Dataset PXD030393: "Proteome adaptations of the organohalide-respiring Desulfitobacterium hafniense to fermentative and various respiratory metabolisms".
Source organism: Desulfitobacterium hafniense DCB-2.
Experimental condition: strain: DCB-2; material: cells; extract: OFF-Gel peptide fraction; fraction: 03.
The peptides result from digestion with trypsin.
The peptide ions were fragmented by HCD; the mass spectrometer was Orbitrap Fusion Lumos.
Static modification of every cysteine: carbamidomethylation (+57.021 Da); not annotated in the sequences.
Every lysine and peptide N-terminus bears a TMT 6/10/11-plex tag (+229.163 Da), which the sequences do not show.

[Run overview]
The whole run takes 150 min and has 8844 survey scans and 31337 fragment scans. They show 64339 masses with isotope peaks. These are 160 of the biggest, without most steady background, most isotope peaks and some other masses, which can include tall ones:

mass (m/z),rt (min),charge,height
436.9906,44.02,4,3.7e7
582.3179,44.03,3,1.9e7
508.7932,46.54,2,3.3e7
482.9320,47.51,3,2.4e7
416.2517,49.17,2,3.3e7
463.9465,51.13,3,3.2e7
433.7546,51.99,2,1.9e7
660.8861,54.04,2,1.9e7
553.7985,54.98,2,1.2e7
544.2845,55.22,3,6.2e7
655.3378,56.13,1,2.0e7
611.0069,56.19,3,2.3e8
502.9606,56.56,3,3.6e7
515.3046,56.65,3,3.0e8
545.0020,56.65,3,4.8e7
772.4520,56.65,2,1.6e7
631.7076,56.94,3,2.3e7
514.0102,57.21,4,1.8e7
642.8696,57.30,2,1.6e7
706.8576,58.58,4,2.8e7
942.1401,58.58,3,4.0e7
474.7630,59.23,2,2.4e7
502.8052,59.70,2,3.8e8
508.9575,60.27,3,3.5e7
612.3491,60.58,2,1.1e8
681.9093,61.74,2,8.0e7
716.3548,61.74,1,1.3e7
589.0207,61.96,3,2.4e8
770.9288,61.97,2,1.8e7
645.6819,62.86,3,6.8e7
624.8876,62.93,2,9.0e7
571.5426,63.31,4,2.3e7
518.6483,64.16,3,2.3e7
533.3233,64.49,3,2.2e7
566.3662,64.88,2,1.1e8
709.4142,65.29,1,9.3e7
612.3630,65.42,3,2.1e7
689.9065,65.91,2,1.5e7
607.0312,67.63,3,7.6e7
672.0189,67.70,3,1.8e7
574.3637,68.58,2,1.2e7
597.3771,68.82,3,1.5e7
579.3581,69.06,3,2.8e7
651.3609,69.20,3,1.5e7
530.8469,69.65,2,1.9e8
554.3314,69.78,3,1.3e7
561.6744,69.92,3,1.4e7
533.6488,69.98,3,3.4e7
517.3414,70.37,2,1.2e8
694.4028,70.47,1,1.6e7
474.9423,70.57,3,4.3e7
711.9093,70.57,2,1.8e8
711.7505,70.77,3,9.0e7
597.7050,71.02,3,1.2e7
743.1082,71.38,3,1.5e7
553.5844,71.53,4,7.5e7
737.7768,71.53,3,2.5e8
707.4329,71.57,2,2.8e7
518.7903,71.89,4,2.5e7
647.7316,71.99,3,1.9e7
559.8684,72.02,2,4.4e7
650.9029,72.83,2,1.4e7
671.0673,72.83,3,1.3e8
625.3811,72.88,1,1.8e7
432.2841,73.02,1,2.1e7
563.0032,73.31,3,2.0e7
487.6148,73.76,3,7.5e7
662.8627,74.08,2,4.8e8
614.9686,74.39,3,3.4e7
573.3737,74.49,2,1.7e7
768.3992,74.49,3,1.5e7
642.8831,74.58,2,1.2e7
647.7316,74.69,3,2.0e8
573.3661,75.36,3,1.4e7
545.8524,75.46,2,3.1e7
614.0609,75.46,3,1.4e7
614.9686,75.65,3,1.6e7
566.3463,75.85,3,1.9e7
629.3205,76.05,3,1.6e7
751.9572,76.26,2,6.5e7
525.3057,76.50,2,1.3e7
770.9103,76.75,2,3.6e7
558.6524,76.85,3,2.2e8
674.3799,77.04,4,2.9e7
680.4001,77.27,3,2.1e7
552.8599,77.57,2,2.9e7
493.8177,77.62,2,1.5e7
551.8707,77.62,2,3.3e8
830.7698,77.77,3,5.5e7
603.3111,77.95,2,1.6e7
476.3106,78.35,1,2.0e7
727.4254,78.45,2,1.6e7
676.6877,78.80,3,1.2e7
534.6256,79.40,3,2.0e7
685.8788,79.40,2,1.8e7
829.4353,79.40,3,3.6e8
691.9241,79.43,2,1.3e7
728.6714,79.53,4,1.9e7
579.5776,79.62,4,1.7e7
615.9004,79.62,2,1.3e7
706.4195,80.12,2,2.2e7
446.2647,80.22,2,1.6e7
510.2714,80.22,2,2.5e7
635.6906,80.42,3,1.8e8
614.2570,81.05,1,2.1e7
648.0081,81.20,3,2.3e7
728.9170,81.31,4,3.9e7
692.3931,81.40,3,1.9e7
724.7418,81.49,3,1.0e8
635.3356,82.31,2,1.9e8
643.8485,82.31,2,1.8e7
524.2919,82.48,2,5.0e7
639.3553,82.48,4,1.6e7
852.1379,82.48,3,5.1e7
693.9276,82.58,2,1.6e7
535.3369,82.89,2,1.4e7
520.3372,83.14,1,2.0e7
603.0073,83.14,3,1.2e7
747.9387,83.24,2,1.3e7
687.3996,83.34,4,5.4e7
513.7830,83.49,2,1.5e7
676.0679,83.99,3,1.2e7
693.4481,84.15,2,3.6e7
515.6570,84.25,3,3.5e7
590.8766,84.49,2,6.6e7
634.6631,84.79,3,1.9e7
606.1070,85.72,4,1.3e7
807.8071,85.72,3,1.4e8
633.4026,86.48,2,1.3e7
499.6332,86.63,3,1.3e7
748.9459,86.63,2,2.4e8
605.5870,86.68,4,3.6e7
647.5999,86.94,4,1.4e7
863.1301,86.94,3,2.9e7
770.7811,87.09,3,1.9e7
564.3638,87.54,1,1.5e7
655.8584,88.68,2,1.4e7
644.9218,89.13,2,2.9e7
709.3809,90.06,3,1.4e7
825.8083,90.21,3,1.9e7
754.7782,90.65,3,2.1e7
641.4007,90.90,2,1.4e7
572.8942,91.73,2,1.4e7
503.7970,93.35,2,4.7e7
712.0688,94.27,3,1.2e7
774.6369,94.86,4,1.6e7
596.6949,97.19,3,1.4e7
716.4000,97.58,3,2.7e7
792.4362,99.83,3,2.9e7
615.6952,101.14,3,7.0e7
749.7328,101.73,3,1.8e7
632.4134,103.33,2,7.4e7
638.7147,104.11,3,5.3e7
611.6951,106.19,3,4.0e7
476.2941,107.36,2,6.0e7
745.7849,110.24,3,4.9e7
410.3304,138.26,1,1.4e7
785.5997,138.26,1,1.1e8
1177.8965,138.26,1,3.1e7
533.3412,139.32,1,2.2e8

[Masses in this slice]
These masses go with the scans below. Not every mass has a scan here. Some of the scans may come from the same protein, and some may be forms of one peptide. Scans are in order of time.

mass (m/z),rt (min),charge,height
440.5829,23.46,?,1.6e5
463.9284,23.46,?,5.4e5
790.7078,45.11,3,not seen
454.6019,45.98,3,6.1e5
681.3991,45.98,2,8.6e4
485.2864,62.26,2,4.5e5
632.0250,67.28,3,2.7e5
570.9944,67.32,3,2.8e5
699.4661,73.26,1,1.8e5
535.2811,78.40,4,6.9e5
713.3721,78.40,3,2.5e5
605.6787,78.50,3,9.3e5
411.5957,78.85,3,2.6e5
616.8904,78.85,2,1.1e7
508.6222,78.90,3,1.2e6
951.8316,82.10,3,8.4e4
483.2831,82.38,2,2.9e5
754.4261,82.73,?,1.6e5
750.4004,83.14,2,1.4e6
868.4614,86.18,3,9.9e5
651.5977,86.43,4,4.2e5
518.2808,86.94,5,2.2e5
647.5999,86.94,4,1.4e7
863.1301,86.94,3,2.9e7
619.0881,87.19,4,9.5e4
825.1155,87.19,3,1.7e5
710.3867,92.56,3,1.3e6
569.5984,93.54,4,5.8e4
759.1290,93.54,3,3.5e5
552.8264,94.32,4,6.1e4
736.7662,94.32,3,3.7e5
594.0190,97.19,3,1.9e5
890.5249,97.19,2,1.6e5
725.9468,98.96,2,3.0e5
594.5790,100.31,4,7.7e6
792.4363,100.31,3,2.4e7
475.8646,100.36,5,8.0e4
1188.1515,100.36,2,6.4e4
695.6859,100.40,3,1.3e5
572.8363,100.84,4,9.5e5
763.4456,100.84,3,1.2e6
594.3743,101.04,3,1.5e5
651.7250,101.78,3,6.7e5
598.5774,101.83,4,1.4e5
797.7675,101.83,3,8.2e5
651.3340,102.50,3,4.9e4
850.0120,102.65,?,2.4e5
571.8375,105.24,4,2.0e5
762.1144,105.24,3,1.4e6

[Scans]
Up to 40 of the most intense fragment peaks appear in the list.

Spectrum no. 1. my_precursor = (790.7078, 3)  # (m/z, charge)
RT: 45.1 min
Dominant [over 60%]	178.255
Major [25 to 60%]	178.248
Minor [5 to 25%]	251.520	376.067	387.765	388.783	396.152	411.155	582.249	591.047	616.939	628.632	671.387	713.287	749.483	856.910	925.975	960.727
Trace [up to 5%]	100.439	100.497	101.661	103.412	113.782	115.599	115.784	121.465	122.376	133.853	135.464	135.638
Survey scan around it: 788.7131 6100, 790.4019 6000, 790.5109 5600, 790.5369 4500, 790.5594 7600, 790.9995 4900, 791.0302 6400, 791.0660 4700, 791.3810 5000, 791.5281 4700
Best candidate: no peptide assigned

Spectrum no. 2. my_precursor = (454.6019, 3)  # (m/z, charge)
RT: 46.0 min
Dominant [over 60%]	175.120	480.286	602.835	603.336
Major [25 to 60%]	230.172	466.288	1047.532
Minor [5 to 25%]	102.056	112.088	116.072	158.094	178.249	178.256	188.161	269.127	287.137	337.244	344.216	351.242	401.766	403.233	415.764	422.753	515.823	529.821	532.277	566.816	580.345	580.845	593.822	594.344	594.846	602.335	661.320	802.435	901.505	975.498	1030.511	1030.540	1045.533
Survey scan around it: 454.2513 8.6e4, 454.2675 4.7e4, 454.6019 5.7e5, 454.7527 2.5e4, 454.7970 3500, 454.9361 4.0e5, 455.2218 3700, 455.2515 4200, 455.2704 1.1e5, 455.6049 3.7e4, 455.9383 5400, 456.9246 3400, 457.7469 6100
Best candidate: NKEEVER
Reliability: 0.95
Alternative assignments: none close
Annotated peaks:
- imm(E), 102.06
- imm(R-NH3), 112.09
- y1-NH3, 158.09
- y1, 175.12
- tag ion, 230.17
- y2-NH3, 287.14
- b1, 344.22
- b2++, 351.24
- y3, 403.23
- b3++, 415.76
- b4++, 480.29
- b5++, 529.82
- y4, 532.28
- b6++, 594.34
- b6++ 13C, 594.85
- y5, 661.32

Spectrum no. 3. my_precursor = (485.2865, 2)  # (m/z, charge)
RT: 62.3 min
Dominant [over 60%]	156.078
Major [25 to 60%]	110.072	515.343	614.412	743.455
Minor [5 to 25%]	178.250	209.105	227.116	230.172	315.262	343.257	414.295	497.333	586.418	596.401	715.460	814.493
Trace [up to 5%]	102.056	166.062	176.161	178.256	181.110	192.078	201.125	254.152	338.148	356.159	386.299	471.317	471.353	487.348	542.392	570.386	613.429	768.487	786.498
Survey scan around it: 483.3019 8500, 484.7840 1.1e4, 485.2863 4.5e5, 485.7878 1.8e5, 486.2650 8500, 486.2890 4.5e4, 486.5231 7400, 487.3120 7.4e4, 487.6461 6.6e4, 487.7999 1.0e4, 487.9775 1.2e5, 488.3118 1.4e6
Best candidate: IATVEAH
Reliability: 0.99
Alternative assignments: none close
Annotated peaks:
- imm(E), 102.06
- imm(H), 110.07
- y1, 156.08
- TV internal, 201.13
- y2-H2O, 209.11
- y2, 227.12
- tag ion, 230.17
- a1, 315.26
- y3-H2O, 338.15
- b1, 343.26
- y3, 356.16
- a2, 386.30
- b2, 414.30
- a3, 487.35
- b3-H2O, 497.33
- b3, 515.34
- a4, 586.42
- b4-H2O, 596.40
- b4, 614.41
- a5, 715.46
- b5, 743.46
- a6, 786.50
- b6, 814.49

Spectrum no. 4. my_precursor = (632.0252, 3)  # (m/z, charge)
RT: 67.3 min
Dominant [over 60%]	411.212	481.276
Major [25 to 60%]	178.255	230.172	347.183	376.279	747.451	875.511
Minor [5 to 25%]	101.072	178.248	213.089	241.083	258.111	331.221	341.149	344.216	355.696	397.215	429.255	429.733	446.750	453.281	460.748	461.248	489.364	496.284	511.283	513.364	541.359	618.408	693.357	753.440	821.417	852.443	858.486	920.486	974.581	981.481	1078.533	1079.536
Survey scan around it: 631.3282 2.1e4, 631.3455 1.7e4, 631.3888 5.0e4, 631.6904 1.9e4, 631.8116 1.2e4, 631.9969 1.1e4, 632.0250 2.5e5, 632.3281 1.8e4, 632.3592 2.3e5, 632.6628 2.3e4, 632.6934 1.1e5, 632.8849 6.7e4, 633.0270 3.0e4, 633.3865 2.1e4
Best candidate: NHPDQVVQEEIK
Reliability: 0.99
Alternative assignments: none close
Annotated peaks:
- imm(Q), 101.07
- PD internal, 213.09
- tag ion, 230.17
- QE internal, 258.11
- PDQ internal, 341.15
- b1, 344.22
- b4++, 347.18
- y1, 376.28
- b5++, 411.21
- y5-H2O++, 429.26
- a2, 453.28
- b6++, 460.75
- b2, 481.28
- y2, 489.36
- y3, 618.41
- b4, 693.36
- y4, 747.45
- b5, 821.42
- y5-NH3, 858.49
- y5, 875.51
- b6, 920.49
- y6, 974.58

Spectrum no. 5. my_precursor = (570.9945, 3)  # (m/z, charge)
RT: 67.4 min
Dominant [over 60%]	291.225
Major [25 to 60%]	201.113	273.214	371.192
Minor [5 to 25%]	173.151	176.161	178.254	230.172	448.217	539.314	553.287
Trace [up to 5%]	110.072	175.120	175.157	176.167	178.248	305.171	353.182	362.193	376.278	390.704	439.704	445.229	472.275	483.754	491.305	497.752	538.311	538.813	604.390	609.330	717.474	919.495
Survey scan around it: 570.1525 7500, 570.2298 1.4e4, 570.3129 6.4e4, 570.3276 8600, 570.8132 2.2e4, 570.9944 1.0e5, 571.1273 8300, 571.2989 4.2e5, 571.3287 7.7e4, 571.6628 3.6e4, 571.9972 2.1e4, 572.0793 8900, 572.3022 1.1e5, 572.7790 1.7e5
Best candidate: NAGHNGDVILDK
Reliability: 0.90
Alternative assignments: none close
Annotated peaks:
- imm(H), 110.07
- tag ion, 230.17
- b4++, 305.17
- b5++, 362.19
- y1, 376.28
- b6++, 390.70
- b7-NH3++, 439.70
- b7++, 448.22
- b3, 472.28
- y2, 491.31
- b8++, 497.75
- y3, 604.39
- b4, 609.33
- y4, 717.47

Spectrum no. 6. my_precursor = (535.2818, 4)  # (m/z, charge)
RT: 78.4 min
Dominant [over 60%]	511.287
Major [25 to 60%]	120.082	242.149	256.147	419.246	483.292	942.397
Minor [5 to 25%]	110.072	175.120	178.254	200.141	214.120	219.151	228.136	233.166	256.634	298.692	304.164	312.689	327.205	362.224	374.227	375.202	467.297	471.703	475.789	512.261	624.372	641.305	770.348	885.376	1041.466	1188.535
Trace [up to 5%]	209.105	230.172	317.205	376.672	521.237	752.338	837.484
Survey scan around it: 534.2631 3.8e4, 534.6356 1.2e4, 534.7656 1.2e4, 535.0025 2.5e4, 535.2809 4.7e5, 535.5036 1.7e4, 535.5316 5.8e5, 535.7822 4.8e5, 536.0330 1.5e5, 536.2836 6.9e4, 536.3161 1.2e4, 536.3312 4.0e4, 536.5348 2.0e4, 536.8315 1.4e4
Best candidate: SGHIVNLFVGDEEHAER
Reliability: 0.99
Alternative assignments: none close
Annotated peaks:
- imm(H), 110.07
- imm(F), 120.08
- y1, 175.12
- NL-CO internal, 200.14
- HA internal, 209.11
- VN internal, 214.12
- NL internal, 228.14
- tag ion, 230.17
- b3++, 256.15
- y4++, 256.63
- y2, 304.16
- b4++, 312.69
- b1, 317.21
- IVN internal, 327.21
- b5++, 362.22
- b2, 374.23
- y3, 375.20
- y6-H2O++, 376.67
- b6++, 419.25
- y8++, 471.70
- b7++, 475.79
- a3, 483.29
- b3, 511.29
- y4, 512.26
- y9++, 521.24
- b4, 624.37
- y5, 641.31
- y6-H2O, 752.34
- y6, 770.35
- b6, 837.48
- y7, 885.38
- y8, 942.40
- y9, 1041.47
- y10, 1188.54

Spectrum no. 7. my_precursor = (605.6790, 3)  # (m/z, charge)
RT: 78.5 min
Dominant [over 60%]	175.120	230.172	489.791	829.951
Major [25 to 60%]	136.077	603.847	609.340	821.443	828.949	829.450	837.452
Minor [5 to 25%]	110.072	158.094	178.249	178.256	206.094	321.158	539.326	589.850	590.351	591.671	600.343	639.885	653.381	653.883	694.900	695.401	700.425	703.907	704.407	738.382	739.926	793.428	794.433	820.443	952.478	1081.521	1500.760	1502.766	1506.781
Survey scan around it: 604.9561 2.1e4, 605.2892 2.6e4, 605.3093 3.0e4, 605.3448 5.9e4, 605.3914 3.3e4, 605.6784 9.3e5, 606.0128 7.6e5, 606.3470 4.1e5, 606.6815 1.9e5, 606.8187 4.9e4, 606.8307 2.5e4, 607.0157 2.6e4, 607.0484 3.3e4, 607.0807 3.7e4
Best candidate: FKEDVEVTAYR
Reliability: 0.99
Alternative assignments: none close
Annotated peaks:
- imm(Y), 136.08
- y1-NH3, 158.09
- y1, 175.12
- tag ion, 230.17
- y2-NH3, 321.16
- b4++, 489.79
- b5++, 539.33
- b6++, 603.85
- y5, 609.34
- b7++, 653.38
- b7++ 13C, 653.88
- b8-H2O++, 694.90
- b8-H2O++ 13C, 695.40
- b8++, 703.91
- b8++ 13C, 704.41
- y6, 738.38
- y7, 837.45
- y8, 952.48
- y9, 1081.52

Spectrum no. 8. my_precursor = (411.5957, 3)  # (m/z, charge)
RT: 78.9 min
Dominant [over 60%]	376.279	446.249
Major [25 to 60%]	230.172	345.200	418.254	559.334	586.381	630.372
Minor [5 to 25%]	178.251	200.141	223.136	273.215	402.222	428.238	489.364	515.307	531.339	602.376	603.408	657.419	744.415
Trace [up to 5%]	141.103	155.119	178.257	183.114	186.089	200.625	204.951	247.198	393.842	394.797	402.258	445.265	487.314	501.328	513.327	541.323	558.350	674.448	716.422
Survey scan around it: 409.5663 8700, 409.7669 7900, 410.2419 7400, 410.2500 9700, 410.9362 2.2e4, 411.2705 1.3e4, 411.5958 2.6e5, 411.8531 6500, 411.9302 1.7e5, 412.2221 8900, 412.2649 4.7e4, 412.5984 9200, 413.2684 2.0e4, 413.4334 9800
Best candidate: DTLANLK
Reliability: 0.99
Alternative assignments: none close
Annotated peaks:
- AN internal, 186.09
- tag ion, 230.17
- b1, 345.20
- y1, 376.28
- a2, 418.25
- b2-H2O, 428.24
- b2, 446.25
- y2, 489.36
- a3, 531.34
- b3-H2O, 541.32
- b3, 559.33
- y3-NH3, 586.38
- a4, 602.38
- y3, 603.41
- b4, 630.37
- y4-NH3, 657.42
- y4, 674.45
- a5, 716.42
- b5, 744.42

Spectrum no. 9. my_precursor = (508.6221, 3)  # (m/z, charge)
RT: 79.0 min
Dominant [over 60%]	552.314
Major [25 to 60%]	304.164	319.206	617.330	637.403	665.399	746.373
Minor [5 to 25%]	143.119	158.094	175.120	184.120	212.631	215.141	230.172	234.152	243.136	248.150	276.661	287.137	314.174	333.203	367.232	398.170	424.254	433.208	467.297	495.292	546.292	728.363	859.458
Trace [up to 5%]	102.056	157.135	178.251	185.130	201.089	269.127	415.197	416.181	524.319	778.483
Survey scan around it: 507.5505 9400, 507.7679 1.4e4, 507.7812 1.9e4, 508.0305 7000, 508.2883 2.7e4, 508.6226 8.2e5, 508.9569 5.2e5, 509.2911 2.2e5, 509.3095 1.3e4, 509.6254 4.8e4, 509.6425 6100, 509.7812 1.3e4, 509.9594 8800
Best candidate: HGAGIIEAIEER
Reliability: 0.99
Alternative assignments: none close
Annotated peaks:
- imm(E), 102.06
- AI-CO internal, 157.14
- y1-NH3, 158.09
- y1, 175.12
- b1++, 184.12
- AI internal, 185.13
- EA internal, 201.09
- b2++, 212.63
- IE-CO internal, 215.14
- tag ion, 230.17
- IE internal, 243.14
- b3++, 248.15
- b4++, 276.66
- y2-NH3, 287.14
- y2, 304.16
- IEA internal, 314.17
- b5++, 333.20
- b1, 367.23
- y3-H2O, 415.20
- y3-NH3, 416.18
- b2, 424.25
- y3, 433.21
- a3, 467.30
- b3, 495.29
- a4, 524.32
- y4, 546.29
- b4, 552.31
- y5, 617.33
- a5, 637.40
- b5, 665.40
- y6-H2O, 728.36
- y6, 746.37
- b6, 778.48
- y7, 859.46

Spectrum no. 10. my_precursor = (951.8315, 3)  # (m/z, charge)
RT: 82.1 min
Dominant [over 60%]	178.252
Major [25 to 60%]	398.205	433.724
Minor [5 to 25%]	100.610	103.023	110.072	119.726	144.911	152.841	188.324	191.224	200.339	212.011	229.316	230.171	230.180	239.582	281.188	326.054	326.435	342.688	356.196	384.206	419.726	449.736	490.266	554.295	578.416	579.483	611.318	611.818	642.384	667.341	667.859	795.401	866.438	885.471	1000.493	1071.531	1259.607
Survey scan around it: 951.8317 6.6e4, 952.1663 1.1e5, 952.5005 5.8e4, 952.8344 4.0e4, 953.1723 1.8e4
Best candidate: NEGHQAIQNIFISTADNEKEH
Reliability: 0.99
Alternative assignments: none close
Annotated peaks:
- imm(H), 110.07
- tag ion, 230.17
- IQN internal, 356.20
- b5++, 398.21
- b6++, 433.72
- b7++, 490.27
- b8++, 554.30
- b9++, 611.32
- b9++ 13C, 611.82
- y3, 642.38
- b4, 667.34
- b10++, 667.86
- b5, 795.40
- b6, 866.44
- y5, 885.47
- y6, 1000.49
- y7, 1071.53
- y9, 1259.61

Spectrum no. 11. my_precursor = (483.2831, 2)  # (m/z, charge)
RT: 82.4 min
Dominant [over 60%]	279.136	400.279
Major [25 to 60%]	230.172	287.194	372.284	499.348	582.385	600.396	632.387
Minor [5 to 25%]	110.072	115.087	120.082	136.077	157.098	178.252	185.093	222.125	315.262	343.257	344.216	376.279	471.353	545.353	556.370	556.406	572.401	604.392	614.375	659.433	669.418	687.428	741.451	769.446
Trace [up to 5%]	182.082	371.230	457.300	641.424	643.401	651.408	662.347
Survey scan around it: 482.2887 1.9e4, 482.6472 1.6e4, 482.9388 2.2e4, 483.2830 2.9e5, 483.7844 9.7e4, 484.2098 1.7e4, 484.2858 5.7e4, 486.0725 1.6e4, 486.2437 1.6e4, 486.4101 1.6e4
Best candidate: GIVTSPY
Reliability: 0.99
Alternative assignments: none close
Annotated peaks:
- imm(Y), 136.08
- SP-CO internal, 157.10
- y1, 182.08
- SP internal, 185.09
- tag ion, 230.17
- y2, 279.14
- b1, 287.19
- a2, 372.28
- b2, 400.28
- a3, 471.35
- b3, 499.35
- a4, 572.40
- b4-H2O, 582.39
- b4, 600.40
- a5, 659.43
- b5-H2O, 669.42
- b5, 687.43

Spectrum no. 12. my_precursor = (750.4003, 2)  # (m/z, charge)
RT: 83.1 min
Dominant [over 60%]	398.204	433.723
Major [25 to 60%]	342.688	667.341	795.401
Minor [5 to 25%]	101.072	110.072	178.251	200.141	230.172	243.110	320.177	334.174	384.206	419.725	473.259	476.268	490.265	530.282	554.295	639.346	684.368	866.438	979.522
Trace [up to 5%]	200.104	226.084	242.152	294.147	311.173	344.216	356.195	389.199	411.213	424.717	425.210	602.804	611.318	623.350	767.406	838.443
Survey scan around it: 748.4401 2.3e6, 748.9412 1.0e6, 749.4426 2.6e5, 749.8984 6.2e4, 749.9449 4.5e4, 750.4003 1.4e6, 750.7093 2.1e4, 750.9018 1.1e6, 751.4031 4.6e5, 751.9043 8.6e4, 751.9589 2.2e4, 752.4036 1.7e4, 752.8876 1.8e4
Compared with scan 10, the neutral mass is about 1353.69 Da lighter. Shared peaks include scan 10's b4, b5, b5++, b6, b6++, b7++, b8++ and b9++.
Best candidate: NEGHQAIQNIF
Reliability: 0.99
Alternative assignments: none close
Annotated peaks:
- imm(Q), 101.07
- imm(H), 110.07
- QA internal, 200.10
- tag ion, 230.17
- IQ internal, 242.15
- QN internal, 243.11
- b1, 344.22
- IQN internal, 356.20
- b5-H2O++, 389.20
- b5++, 398.20
- b6-H2O++, 424.72
- b6-NH3++, 425.21
- b6++, 433.72
- b2, 473.26
- b7++, 490.27
- b3, 530.28
- b8++, 554.30
- b9-NH3++, 602.80
- b9++, 611.32
- a4, 639.35
- b4, 667.34
- a5, 767.41
- b5, 795.40
- a6, 838.44
- b6, 866.44
- b7, 979.52

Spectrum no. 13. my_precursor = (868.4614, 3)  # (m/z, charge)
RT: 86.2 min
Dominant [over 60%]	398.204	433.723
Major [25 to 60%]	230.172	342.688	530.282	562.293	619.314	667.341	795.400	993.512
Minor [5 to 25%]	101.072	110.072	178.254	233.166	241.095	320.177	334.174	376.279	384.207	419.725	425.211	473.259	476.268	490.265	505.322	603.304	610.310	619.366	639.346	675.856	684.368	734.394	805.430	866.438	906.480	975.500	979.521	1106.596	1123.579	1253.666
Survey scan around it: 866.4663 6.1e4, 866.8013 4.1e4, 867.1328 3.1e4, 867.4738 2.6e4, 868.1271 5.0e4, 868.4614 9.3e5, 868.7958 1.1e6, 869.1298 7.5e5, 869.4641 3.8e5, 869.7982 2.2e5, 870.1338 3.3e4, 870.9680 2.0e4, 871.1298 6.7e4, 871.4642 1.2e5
Best candidate: no peptide assigned

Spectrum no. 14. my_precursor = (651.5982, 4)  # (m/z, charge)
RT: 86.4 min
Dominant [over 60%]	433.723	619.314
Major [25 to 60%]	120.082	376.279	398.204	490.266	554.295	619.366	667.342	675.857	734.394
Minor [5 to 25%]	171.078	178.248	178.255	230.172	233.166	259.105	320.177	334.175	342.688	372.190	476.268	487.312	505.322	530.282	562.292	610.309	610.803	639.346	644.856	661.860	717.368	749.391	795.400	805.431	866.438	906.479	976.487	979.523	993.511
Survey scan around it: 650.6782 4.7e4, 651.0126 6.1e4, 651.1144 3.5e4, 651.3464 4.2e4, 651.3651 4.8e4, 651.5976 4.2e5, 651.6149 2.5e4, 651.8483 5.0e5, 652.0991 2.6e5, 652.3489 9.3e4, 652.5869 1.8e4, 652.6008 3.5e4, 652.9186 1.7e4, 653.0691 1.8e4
Best candidate: no peptide assigned

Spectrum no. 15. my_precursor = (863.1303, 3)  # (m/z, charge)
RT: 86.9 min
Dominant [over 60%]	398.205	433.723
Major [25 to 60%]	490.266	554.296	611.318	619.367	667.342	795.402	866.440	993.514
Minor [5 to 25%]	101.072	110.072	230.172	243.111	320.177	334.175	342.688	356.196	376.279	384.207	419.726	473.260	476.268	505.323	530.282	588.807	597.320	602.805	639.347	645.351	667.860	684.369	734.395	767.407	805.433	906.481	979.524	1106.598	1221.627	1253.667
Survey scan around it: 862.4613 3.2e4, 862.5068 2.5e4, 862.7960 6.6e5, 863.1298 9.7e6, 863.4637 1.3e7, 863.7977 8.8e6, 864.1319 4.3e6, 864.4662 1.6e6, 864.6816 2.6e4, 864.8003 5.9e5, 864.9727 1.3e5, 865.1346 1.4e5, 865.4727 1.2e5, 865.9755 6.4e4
Against scan 10, this peptide measures about 266.10 Da lighter. Shared peaks include that scan's b5, b5++, b6, b6++, b7++, b8++, b9++ and b10++. Moved by the same mass: that scan's y3 to 376.28 (y1 here), y5 to 619.37 (y3 here), y6 to 734.40 (y4 here), y7 to 805.43 (y5 here), y9 to 993.51 (y7 here).
Best candidate: NEGHQAIQNIFISTADNEK
Reliability: 0.99
Alternative assignments: none close
Annotated peaks:
- imm(Q), 101.07
- imm(H), 110.07
- tag ion, 230.17
- QN internal, 243.11
- b4++, 334.18
- IQN internal, 356.20
- y1, 376.28
- b5++, 398.21
- b6++, 433.72
- b2, 473.26
- b7++, 490.27
- y2, 505.32
- b3, 530.28
- b8++, 554.30
- b9-NH3++, 602.81
- b9++, 611.32
- y3, 619.37
- a4, 639.35
- b4, 667.34
- b10++, 667.86
- y4, 734.40
- a5, 767.41
- b5, 795.40
- y5, 805.43
- b6, 866.44
- y6, 906.48
- b7, 979.52
- y7, 993.51
- y8, 1106.60
- b9, 1221.63
- y9, 1253.67

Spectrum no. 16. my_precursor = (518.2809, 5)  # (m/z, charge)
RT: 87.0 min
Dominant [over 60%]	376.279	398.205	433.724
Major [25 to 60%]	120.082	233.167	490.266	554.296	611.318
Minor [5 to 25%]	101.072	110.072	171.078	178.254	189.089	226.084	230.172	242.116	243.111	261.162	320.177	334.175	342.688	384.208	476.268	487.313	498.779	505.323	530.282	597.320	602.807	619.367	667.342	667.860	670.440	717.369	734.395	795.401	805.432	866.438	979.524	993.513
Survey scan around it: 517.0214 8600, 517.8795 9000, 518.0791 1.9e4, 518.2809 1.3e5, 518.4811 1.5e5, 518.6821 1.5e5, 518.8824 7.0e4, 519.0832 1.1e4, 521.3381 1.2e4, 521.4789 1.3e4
Same neutral mass as scan 15, in a different charge state and at about the same time. Shared peaks include scan 15's b9++, b10++, y1, y2, y3, y4, y5 and y7.
Best candidate: NEGHQAIQNIFISTADNEK
Reliability: 0.99
Alternative assignments: none close
Annotated peaks:
- imm(Q), 101.07
- imm(H), 110.07
- imm(F), 120.08
- ST-H2O internal, 171.08
- ST internal, 189.09
- tag ion, 230.17
- IF-CO internal, 233.17
- QN internal, 243.11
- IF internal, 261.16
- b4++, 334.18
- y1, 376.28
- b5++, 398.21
- b6++, 433.72
- y2-H2O, 487.31
- b7++, 490.27
- y2, 505.32
- b3, 530.28
- b8++, 554.30
- b9-NH3++, 602.81
- b9++, 611.32
- y3, 619.37
- b4, 667.34
- b10++, 667.86
- y4-NH3, 717.37
- y4, 734.40
- b5, 795.40
- y5, 805.43
- b6, 866.44
- b7, 979.52
- y7, 993.51

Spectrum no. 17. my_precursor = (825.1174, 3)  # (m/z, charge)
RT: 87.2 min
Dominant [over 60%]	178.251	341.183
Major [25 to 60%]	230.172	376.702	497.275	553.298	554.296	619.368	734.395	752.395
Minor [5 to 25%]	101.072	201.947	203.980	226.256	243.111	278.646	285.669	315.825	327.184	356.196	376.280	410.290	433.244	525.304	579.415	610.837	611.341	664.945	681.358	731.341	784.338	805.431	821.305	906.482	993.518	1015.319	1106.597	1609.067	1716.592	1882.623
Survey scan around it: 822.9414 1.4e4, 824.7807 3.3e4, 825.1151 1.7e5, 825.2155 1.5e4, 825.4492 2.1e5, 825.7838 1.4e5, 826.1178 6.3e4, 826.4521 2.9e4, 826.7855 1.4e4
Against scan 16, this peptide measures about 114.04 Da lighter. The peaks in common include that scan's y1, y3, y4, y5 and y7. Moved by the same mass, divided by the ion's charge: scan 16's b4 to 553.30 (b3 here), b5 to 681.36 (b4 here), b5++ to 341.18 (b4++ here), b6 to 752.40 (b5 here), b6++ to 376.70 (b5++ here).
Best candidate: EGHQAIQNIFISTADNEK
Reliability: 0.99
Alternative assignments: none close
Annotated peaks:
- imm(Q), 101.07
- tag ion, 230.17
- QN internal, 243.11
- b4++, 341.18
- IQN internal, 356.20
- y1, 376.28
- b5++, 376.70
- b6++, 433.24
- b7++, 497.28
- a3, 525.30
- b3, 553.30
- b8++, 554.30
- b9++, 610.84
- b9++ 13C, 611.34
- y3, 619.37
- b4, 681.36
- y4, 734.40
- b5, 752.40
- y5, 805.43
- y6, 906.48
- y7, 993.52
- y8, 1106.60

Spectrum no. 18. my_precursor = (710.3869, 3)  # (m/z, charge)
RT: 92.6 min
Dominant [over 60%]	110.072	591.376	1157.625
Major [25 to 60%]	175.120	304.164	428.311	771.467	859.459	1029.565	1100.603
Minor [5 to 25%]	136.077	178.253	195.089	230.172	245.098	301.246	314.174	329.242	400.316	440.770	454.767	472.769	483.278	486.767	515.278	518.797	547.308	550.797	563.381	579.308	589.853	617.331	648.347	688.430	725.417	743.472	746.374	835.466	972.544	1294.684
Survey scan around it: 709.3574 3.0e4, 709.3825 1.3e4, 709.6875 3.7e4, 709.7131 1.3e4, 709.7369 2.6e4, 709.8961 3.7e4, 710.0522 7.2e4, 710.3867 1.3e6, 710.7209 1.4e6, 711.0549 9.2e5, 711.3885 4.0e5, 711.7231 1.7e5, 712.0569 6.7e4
Relative to scan 9, this peptide measures about 605.29 Da heavier. Shared peaks include that scan's y1, y2, y5, y6 and y7. Moved by the same mass, divided by the ion's charge: that scan's b1++ to 486.77 (b6++ here), b2++ to 515.28 (b7++ here), b3++ to 550.80 (b8++ here), b4++ to 579.31 (b9++ here).
Best candidate: VVYPM(ox)HGAGIIEAIEER
Reliability: 0.99
Alternative assignments: none close
Annotated peaks:
- imm(H), 110.07
- imm(Y), 136.08
- y1, 175.12
- HG internal, 195.09
- tag ion, 230.17
- PM(ox) internal, 245.10
- a1, 301.25
- y2, 304.16
- IEA internal, 314.17
- b1, 329.24
- a2, 400.32
- b2, 428.31
- b6++, 486.77
- b7++, 515.28
- b8++, 550.80
- a3, 563.38
- b9++, 579.31
- b3, 591.38
- y5, 617.33
- b4, 688.43
- y6, 746.37
- b5-CH4SO, 771.47
- b5, 835.47
- y7, 859.46
- y8, 972.54
- y9, 1029.57
- y10, 1100.60
- y11, 1157.63
- y12, 1294.68

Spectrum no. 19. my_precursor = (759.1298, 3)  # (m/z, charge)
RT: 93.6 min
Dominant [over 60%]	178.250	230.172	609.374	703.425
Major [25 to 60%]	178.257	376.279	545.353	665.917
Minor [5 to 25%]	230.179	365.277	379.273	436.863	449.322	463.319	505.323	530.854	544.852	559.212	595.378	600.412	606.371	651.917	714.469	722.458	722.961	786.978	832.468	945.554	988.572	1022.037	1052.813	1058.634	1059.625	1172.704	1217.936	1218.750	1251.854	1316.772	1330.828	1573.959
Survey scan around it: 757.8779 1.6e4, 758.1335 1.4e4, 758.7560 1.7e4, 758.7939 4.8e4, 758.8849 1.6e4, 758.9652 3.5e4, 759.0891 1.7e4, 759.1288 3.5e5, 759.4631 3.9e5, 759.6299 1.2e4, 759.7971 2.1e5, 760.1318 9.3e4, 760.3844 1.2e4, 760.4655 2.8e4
Best candidate: IGKPAYELLEPTEK
Reliability: 0.99
Alternative assignments: none close
Annotated peaks:
- tag ion, 230.17
- y1, 376.28
- b3++, 379.27
- b5++, 463.32
- y2, 505.32
- b6++, 544.85
- y3, 606.37
- b7++, 609.37
- b8++, 665.92
- y4, 703.43
- b9++, 722.46
- b9++ 13C, 722.96
- b10++, 786.98
- y5, 832.47
- y6, 945.55
- y7, 1058.63
- b8, 1330.83

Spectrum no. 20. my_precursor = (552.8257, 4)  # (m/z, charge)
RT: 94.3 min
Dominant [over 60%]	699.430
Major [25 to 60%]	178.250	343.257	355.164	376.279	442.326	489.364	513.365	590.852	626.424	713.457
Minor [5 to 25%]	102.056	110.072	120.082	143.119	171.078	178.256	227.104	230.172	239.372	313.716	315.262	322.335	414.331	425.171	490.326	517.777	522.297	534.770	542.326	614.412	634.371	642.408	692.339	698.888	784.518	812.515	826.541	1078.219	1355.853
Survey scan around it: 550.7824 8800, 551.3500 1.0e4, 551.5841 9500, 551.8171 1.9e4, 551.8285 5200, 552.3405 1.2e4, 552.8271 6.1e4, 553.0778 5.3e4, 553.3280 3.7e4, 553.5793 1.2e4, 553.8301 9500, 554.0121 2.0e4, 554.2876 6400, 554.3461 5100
Best candidate: LVAEGIESPEQLSHLK
Reliability: 0.99
Alternative assignments: none close
Annotated peaks:
- imm(E), 102.06
- imm(H), 110.07
- PE internal, 227.10
- tag ion, 230.17
- y3++, 313.72
- a1, 315.26
- b1, 343.26
- PEQ internal, 355.16
- y1, 376.28
- a2, 414.33
- b2, 442.33
- y2, 489.36
- b3, 513.37
- y7++, 542.33
- y8++, 590.85
- a4, 614.41
- y3, 626.42
- y9++, 634.37
- b4, 642.41
- PEQLSH internal, 692.34
- y10++, 698.89
- b5, 699.43
- y4, 713.46
- a6, 784.52
- b6, 812.52
- y5, 826.54

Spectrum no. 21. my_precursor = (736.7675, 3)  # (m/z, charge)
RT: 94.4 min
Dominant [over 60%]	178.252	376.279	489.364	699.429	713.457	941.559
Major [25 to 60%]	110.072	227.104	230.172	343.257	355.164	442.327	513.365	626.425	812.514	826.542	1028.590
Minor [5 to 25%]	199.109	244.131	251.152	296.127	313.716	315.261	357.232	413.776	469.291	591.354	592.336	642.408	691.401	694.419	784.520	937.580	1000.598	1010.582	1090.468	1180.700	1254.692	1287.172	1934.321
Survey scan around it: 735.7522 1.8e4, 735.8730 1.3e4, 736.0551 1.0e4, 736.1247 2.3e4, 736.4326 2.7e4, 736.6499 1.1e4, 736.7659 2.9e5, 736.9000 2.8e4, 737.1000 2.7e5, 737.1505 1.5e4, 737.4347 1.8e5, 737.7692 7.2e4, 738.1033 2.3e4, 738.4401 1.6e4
The same neutral mass as scan 20, in a different charge state and at about the same time. Shared peaks include scan 20's b5, b6, y1, y2, y3, y3++, y4 and y5.
Best candidate: LVAEGIESPEQLSHLK
Reliability: 0.99
Alternative assignments: none close
Annotated peaks:
- imm(H), 110.07
- PE-CO internal, 199.11
- PE internal, 227.10
- tag ion, 230.17
- HL internal, 251.15
- y3++, 313.72
- a1, 315.26
- b1, 343.26
- PEQ internal, 355.16
- y4++, 357.23
- y1, 376.28
- y5++, 413.78
- b2, 442.33
- y6-NH3++, 469.29
- y2, 489.36
- b3, 513.37
- y3, 626.43
- b4, 642.41
- b5, 699.43
- y4, 713.46
- a6, 784.52
- b6, 812.51
- y5, 826.54
- y6-NH3, 937.58
- b7, 941.56
- a8, 1000.60
- b8-H2O, 1010.58
- b8, 1028.59
- y8, 1180.70
- b10, 1254.69

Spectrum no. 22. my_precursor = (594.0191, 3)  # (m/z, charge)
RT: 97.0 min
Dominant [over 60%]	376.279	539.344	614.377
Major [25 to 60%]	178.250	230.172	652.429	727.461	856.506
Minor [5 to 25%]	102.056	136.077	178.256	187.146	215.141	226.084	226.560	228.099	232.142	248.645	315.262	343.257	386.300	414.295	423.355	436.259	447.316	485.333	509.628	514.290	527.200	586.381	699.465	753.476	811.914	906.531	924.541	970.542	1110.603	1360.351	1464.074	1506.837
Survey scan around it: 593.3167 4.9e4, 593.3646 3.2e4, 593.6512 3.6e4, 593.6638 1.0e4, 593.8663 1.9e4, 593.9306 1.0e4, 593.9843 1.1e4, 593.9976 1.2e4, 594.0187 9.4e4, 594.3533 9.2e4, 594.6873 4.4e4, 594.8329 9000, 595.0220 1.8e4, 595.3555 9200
Best candidate: LAAELENGTLYK
Reliability: 0.99
Alternative assignments: none close
Annotated peaks:
- imm(E), 102.06
- imm(Y), 136.08
- TL-CO internal, 187.15
- TL internal, 215.14
- tag ion, 230.17
- a1, 315.26
- b1, 343.26
- y1, 376.28
- a2, 386.30
- b2, 414.30
- b3, 485.33
- y2, 539.34
- a4, 586.38
- b4, 614.38
- y3, 652.43
- a5, 699.47
- b5, 727.46
- y4, 753.48
- b6, 856.51
- y6-H2O, 906.53
- y6, 924.54
- b7, 970.54
- b9-H2O, 1110.60

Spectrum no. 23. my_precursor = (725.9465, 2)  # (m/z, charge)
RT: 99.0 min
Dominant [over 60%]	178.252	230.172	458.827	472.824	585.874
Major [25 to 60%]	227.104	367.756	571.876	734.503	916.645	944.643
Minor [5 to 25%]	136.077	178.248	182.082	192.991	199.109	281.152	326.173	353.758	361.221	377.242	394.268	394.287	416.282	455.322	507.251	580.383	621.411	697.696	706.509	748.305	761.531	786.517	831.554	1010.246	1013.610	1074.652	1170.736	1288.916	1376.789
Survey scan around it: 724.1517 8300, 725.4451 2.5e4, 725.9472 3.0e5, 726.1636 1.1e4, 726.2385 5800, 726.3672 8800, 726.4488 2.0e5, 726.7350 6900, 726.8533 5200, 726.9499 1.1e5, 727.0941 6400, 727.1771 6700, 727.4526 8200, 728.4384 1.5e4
Best candidate: FKPLPEVY
Reliability: 0.99
Alternative assignments: none close
Annotated peaks:
- imm(Y), 136.08
- y1, 182.08
- tag ion, 230.17
- y2, 281.15
- PEV internal, 326.17
- b1, 377.24
- b4++, 472.82
- y4, 507.25
- b6++, 585.87
- a2, 706.51
- b2, 734.50
- b3, 831.55
- a4, 916.65
- b4, 944.64
- y7, 1074.65
- b6, 1170.74

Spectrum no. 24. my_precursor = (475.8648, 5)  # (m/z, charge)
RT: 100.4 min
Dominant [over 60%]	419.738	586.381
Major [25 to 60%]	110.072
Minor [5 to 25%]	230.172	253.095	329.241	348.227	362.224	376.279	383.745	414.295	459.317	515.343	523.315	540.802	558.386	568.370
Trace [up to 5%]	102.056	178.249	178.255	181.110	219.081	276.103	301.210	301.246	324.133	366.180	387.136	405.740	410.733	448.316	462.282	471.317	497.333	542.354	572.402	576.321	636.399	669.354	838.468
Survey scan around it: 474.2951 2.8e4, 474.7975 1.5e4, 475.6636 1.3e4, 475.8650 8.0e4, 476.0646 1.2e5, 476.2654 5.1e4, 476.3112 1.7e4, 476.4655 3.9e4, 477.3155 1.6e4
Best candidate: AITAHDLEAEGAM(ox)ALLM(ox)K
Reliability: 0.99
Alternative assignments: none close
Annotated peaks:
- imm(E), 102.06
- imm(H), 110.07
- AM(ox) internal, 219.08
- tag ion, 230.17
- HD internal, 253.10
- GAM(ox) internal, 276.10
- b1, 301.21
- AHD internal, 324.13
- b5++, 362.22
- HDL internal, 366.18
- y1, 376.28
- b6-H2O++, 410.73
- b2, 414.30
- b6++, 419.74
- y2-CH4SO, 459.32
- b3-H2O, 497.33
- b3, 515.34
- y2, 523.32
- b8++, 540.80
- a4, 558.39
- b4-H2O, 568.37
- y3-CH4SO, 572.40
- b9++, 576.32
- b4, 586.38
- y3, 636.40
- b11++, 669.35
- b6, 838.47

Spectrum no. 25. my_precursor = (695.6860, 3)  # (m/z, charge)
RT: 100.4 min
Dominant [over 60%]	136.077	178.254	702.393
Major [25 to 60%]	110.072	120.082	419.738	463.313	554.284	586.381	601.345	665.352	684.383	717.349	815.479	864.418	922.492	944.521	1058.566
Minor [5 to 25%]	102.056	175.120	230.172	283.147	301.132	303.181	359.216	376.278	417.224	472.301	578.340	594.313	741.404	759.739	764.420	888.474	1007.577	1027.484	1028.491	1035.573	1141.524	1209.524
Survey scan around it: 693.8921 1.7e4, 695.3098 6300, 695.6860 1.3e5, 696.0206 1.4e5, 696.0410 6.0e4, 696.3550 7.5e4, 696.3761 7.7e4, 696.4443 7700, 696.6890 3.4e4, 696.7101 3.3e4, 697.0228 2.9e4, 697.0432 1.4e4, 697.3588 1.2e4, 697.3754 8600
Best candidate: ELETLENYFYHNQR
Reliability: 0.99
Alternative assignments: none close
Annotated peaks:
- imm(E), 102.06
- imm(H), 110.07
- imm(F), 120.08
- imm(Y), 136.08
- y1, 175.12
- tag ion, 230.17
- YH internal, 301.13
- y2, 303.18
- b1, 359.22
- y3, 417.22
- b2, 472.30
- y4, 554.28
- b3, 601.35
- b4-H2O, 684.38
- b4, 702.39
- y5, 717.35
- b5, 815.48
- y6, 864.42
- b6, 944.52
- y7, 1027.48
- y7 13C, 1028.49
- b7, 1058.57
- y8, 1141.52

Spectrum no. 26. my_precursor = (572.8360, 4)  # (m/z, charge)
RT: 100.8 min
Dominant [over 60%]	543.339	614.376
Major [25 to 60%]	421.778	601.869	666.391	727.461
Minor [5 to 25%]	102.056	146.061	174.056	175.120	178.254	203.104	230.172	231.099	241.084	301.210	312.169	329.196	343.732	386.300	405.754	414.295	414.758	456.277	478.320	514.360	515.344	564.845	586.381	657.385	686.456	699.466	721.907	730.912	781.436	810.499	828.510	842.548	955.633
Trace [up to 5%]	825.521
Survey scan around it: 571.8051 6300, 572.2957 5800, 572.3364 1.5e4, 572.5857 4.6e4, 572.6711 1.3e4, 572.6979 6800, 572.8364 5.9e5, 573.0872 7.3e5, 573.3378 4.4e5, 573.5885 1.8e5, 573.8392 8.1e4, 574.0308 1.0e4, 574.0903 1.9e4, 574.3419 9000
Best candidate: AIEALTEEGW(kyn)LGVKPGR
Reliability: 0.90
Alternative assignments: none close
Annotated peaks:
- imm(E), 102.06
- y1, 175.12
- TE-CO internal, 203.10
- tag ion, 230.17
- TE internal, 231.10
- b1, 301.21
- y3-NH3, 312.17
- y3, 329.20
- y4++, 343.73
- a2, 386.30
- b2, 414.30
- y6++, 421.78
- y7++, 478.32
- GVK internal, 514.36
- a3, 515.34
- b3, 543.34
- y8-NH3++, 564.85
- a4, 586.38
- y9++, 601.87
- b4, 614.38
- y10-H2O++, 657.39
- y10++, 666.39
- y4, 686.46
- a5, 699.47
- y11-H2O++, 721.91
- b5, 727.46
- y11++, 730.91
- y12++, 781.44
- b6-H2O, 810.50
- y6-NH3, 825.52
- b6, 828.51
- y6, 842.55
- y7, 955.63

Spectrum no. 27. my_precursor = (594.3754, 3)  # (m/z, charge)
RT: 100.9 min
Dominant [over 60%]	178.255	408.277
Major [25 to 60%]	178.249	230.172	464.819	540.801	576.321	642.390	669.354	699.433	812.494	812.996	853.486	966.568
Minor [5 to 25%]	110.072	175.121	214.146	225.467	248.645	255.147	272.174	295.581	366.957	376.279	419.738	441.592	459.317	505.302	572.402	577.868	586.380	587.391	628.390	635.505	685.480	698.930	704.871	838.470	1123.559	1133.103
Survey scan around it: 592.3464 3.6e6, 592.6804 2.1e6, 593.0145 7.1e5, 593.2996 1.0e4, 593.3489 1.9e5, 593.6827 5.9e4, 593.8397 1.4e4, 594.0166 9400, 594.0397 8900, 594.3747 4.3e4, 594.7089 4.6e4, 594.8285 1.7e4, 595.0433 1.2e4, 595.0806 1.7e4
Best candidate: LKDLPEELLPR
Reliability: 0.99
Alternative assignments: none close
Annotated peaks:
- y1, 175.12
- tag ion, 230.17
- y2-NH3, 255.15
- y2, 272.17
- b3++, 408.28
- b4++, 464.82
- b6++, 577.87
- KDL internal, 586.38
- b7++, 642.39
- b8++, 698.93
- y7, 853.49
- y8, 966.57

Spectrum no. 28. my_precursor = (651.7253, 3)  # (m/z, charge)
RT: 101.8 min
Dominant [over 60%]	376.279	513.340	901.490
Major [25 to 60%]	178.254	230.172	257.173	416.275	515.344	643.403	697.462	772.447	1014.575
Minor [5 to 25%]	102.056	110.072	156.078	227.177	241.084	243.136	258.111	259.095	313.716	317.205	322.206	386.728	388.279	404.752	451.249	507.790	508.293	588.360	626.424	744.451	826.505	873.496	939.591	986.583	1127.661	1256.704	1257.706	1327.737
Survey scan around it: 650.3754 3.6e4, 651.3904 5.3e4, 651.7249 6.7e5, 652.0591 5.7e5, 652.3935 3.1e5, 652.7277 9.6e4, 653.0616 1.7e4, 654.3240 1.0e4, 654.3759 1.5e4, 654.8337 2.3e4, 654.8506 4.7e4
Best candidate: SVVQEELLEAIHK
Reliability: 0.99
Alternative assignments: none close
Annotated peaks:
- imm(E), 102.06
- imm(H), 110.07
- LL internal, 227.18
- tag ion, 230.17
- EE-H2O internal, 241.08
- EL internal, 243.14
- y2++, 257.17
- QE internal, 258.11
- EE internal, 259.10
- y3++, 313.72
- b1, 317.21
- y1, 376.28
- a2, 388.28
- y5-H2O++, 404.75
- b2, 416.28
- y2, 513.34
- b3, 515.34
- y3, 626.42
- b4, 643.40
- y4, 697.46
- a5, 744.45
- b5, 772.45
- y5, 826.51
- a6, 873.50
- b6, 901.49
- y6, 939.59
- a7, 986.58
- b7, 1014.58
- b8, 1127.66
- b9, 1256.70
- b9 13C, 1257.71
- b10, 1327.74

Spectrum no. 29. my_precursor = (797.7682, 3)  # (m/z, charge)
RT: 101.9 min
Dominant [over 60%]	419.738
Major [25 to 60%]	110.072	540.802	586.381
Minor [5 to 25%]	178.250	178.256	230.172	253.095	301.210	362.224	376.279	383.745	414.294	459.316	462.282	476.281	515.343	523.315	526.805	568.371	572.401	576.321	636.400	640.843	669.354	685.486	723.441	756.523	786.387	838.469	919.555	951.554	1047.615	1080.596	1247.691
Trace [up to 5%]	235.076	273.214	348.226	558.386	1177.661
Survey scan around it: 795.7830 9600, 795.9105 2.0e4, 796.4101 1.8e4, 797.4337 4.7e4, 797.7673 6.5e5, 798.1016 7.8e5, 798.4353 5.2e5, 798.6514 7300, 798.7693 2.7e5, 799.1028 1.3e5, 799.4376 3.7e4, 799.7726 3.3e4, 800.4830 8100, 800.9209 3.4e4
Relative to scan 24, this peptide measures about 16.00 Da heavier. Shared peaks include scan 24's b6, b6++, b8++, b9++, b11++, y1, y2 and y3.
Best candidate: AITAHDLEAEGAM(diox)ALLM(ox)K
Reliability: 0.90
Alternative assignments: none close
Annotated peaks:
- imm(H), 110.07
- tag ion, 230.17
- AM(diox) internal, 235.08
- HD internal, 253.10
- a1, 273.21
- b1, 301.21
- b5++, 362.22
- y1, 376.28
- b2, 414.29
- b6++, 419.74
- y2-CH4SO, 459.32
- b7++, 476.28
- b3, 515.34
- y2, 523.32
- b8++, 540.80
- a4, 558.39
- b4-H2O, 568.37
- y3-CH4SO, 572.40
- b9++, 576.32
- b4, 586.38
- y3, 636.40
- b10++, 640.84
- b11++, 669.35
- y4-CH4SO, 685.49
- b5, 723.44
- y5-CH4SO, 756.52
- b13++, 786.39
- b6, 838.47
- y6-CH4SO, 919.56
- b7, 951.55
- y8-CH4SO, 1047.62
- b8, 1080.60
- y10-CH4SO, 1247.69

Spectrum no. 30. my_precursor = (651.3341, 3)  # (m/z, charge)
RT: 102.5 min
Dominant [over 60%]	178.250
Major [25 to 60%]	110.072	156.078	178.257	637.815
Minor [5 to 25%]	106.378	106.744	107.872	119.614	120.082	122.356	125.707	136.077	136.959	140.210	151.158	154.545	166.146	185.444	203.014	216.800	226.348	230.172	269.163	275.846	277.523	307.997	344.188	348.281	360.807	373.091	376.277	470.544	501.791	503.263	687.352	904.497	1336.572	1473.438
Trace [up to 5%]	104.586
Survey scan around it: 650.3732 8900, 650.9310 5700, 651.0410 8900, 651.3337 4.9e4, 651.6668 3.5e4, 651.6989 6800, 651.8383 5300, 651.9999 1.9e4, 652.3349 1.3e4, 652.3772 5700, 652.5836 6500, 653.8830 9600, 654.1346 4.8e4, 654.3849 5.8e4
Best candidate: unknown

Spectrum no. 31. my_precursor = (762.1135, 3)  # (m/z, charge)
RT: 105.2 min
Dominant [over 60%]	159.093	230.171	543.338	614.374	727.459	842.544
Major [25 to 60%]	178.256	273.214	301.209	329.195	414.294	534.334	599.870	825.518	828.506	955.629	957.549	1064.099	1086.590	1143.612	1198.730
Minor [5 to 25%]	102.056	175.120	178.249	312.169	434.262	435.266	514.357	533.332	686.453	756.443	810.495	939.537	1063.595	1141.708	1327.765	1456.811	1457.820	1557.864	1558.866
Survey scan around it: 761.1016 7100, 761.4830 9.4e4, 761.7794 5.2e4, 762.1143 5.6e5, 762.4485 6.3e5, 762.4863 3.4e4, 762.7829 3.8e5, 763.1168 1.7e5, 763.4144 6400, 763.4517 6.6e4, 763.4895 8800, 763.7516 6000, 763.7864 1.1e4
Compared with scan 26, this peptide measures about 4.00 Da lighter. Recurring here: that scan's b4, b5, b6, y1, y3, y4, y6 and y7. Moved by the same mass, divided by the ion's charge: scan 26's y9++ to 599.87.
Best candidate: AIEALTEEGWLGVKPGR
Reliability: 0.99
Alternative assignments: none close
Annotated peaks:
- imm(E), 102.06
- imm(W), 159.09
- y1, 175.12
- tag ion, 230.17
- a1, 273.21
- b1, 301.21
- y3-NH3, 312.17
- y3, 329.20
- b2, 414.29
- GVK internal, 514.36
- b3, 543.34
- y9++, 599.87
- b4, 614.37
- y4, 686.45
- b5, 727.46
- b6-H2O, 810.50
- y6-NH3, 825.52
- b6, 828.51
- y6, 842.54
- b7-H2O, 939.54
- y7, 955.63
- b7, 957.55
- b8, 1086.59
- y8, 1141.71
- b9, 1143.61
- y9, 1198.73
- y10, 1327.77
- y11, 1456.81
- y11 13C, 1457.82
- y12, 1557.86
- y12 13C, 1558.87

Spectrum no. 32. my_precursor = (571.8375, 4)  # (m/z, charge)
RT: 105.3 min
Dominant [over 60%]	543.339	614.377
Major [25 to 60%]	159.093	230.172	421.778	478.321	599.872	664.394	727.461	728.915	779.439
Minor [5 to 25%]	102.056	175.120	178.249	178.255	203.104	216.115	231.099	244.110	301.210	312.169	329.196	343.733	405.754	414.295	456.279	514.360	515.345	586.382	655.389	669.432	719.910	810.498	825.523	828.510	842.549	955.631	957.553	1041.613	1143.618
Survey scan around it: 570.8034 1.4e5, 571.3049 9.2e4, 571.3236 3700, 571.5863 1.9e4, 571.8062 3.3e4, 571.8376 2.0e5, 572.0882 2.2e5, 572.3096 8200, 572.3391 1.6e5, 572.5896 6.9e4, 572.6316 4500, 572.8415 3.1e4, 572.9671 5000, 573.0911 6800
The same neutral mass as scan 31, at another charge and at about the same time. Recurring here: scan 31's b6, b7, b9, y1, y3, y6, y7 and y9++.
Best candidate: AIEALTEEGWLGVKPGR
Reliability: 0.99
Alternative assignments: none close
Annotated peaks:
- imm(E), 102.06
- imm(W), 159.09
- y1, 175.12
- TE-CO internal, 203.10
- GW-CO internal, 216.12
- tag ion, 230.17
- TE internal, 231.10
- GW internal, 244.11
- b1, 301.21
- y3-NH3, 312.17
- y3, 329.20
- y4++, 343.73
- b2, 414.30
- y6++, 421.78
- y7++, 478.32
- GVK internal, 514.36
- a3, 515.35
- b3, 543.34
- a4, 586.38
- y9++, 599.87
- b4, 614.38
- y10-H2O++, 655.39
- y10++, 664.39
- y4-NH3, 669.43
- y11-H2O++, 719.91
- b5, 727.46
- y11++, 728.92
- y12++, 779.44
- b6-H2O, 810.50
- y6-NH3, 825.52
- b6, 828.51
- y6, 842.55
- y7, 955.63
- b7, 957.55
- b9, 1143.62

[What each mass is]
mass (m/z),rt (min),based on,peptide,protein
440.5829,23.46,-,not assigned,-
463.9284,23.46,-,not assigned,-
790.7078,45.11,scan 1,not assigned,-
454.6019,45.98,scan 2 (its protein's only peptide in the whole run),NKEEVER,FAD linked oxidase domain protein (B8FVY6) (rests on one peptide)
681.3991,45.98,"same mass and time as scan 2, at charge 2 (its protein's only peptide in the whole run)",NKEEVER,FAD linked oxidase domain protein (B8FVY6) (rests on one peptide)
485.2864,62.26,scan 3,IATVEAH,Rubrerythrin (B8G1S6)
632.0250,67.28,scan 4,NHPDQVVQEEIK,Diguanylate cyclase/phosphodiesterase with PAS/PAC sensor(S) (B8FWP7)
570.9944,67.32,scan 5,NAGHNGDVILDK,60 kDa chaperonin (B8FW18)
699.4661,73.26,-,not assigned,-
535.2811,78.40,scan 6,SGHIVNLFVGDEEHAER,mfd
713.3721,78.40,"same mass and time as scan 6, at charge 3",SGHIVNLFVGDEEHAER,mfd
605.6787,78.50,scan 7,FKEDVEVTAYR,Histidine kinase (B8FY63)
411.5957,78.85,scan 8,DTLANLK,Rubrerythrin (B8G1S6)
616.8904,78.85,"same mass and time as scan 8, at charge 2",DTLANLK,Rubrerythrin (B8G1S6)
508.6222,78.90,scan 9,HGAGIIEAIEER,"Transcriptional regulator, CarD family (B8G1T6)"
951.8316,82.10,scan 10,NEGHQAIQNIFISTADNEKEH,Rubrerythrin (B8G1S6)
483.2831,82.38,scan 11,GIVTSPY,mtnA
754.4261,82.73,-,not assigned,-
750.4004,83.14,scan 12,NEGHQAIQNIF,Rubrerythrin (B8G1S6)
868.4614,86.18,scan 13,not assigned,-
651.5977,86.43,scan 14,not assigned,-
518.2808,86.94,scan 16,NEGHQAIQNIFISTADNEK,Rubrerythrin (B8G1S6)
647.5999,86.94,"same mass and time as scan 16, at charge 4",NEGHQAIQNIFISTADNEK,Rubrerythrin (B8G1S6)
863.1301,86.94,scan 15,NEGHQAIQNIFISTADNEK,Rubrerythrin (B8G1S6)
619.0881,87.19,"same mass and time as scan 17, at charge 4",EGHQAIQNIFISTADNEK,Rubrerythrin (B8G1S6)
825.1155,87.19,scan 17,EGHQAIQNIFISTADNEK,Rubrerythrin (B8G1S6)
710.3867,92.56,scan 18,VVYPM(ox)HGAGIIEAIEER,"Transcriptional regulator, CarD family (B8G1T6)"
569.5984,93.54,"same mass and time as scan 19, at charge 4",IGKPAYELLEPTEK,Diguanylate cyclase/phosphodiesterase with PAS/PAC sensor(S) (B8FWP7)
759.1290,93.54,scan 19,IGKPAYELLEPTEK,Diguanylate cyclase/phosphodiesterase with PAS/PAC sensor(S) (B8FWP7)
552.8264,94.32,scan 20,LVAEGIESPEQLSHLK,Diguanylate cyclase/phosphodiesterase with PAS/PAC sensor(S) (B8FWP7)
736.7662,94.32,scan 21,LVAEGIESPEQLSHLK,Diguanylate cyclase/phosphodiesterase with PAS/PAC sensor(S) (B8FWP7)
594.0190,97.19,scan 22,LAAELENGTLYK,Rubrerythrin (B8G1S6)
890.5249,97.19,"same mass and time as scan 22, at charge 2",LAAELENGTLYK,Rubrerythrin (B8G1S6)
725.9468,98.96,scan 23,FKPLPEVY,Rubrerythrin (B8G1S6)
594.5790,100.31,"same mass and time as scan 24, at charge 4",AITAHDLEAEGAM(ox)ALLM(ox)K,fhs1
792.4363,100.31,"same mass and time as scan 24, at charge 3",AITAHDLEAEGAM(ox)ALLM(ox)K,fhs1
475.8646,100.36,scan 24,AITAHDLEAEGAM(ox)ALLM(ox)K,fhs1
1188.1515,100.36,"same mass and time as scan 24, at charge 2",AITAHDLEAEGAM(ox)ALLM(ox)K,fhs1
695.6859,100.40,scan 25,ELETLENYFYHNQR,Histidine kinase (B8FY63)
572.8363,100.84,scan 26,AIEALTEEGW(kyn)LGVKPGR,Uncharacterized protein (B8FYU0)
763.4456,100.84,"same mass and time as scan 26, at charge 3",AIEALTEEGW(kyn)LGVKPGR,Uncharacterized protein (B8FYU0)
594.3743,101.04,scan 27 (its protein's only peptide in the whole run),LKDLPEELLPR,Dhaf_4352 (rests on one peptide)
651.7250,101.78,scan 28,SVVQEELLEAIHK,mfd
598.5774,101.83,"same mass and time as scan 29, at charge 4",AITAHDLEAEGAM(diox)ALLM(ox)K,fhs1
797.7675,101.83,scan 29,AITAHDLEAEGAM(diox)ALLM(ox)K,fhs1
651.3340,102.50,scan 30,not assigned,-
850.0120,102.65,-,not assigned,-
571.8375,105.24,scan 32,AIEALTEEGWLGVKPGR,Uncharacterized protein (B8FYU0)
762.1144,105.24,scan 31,AIEALTEEGWLGVKPGR,Uncharacterized protein (B8FYU0)

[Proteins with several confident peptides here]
- Scans 3, 8, 10, 12, 15, 16, 17, 22 and 23: 8 peptides of Rubrerythrin (Dhaf_0382, B8G1S6). These scans cover residues 35-55, 86-92, 127-133, 141-152 and 187-194 of its 194 residues.
- Scans 4, 19, 20 and 21: 3 peptides of Diguanylate cyclase/phosphodiesterase with PAS/PAC sensor(S) (Dhaf_4544, B8FWP7). These scans cover residues 74-87, 99-110 and 540-555 of its 596 residues.
- Scans 6 and 28: 2 peptides of Transcription-repair-coupling factor (mfd, B8FZB7). These scans cover residues 428-444 and 1171-1183 of its 1197 residues.
- Scans 7 and 25: 2 peptides of Histidine kinase (Dhaf_0099, B8FY63). These scans cover residues 465-478 and 684-694 of its 785 residues.
- Scans 9 and 18: 2 peptides of Transcriptional regulator, CarD family (Dhaf_0392, B8G1T6). These scans cover residues 8-24 of its 158 residues.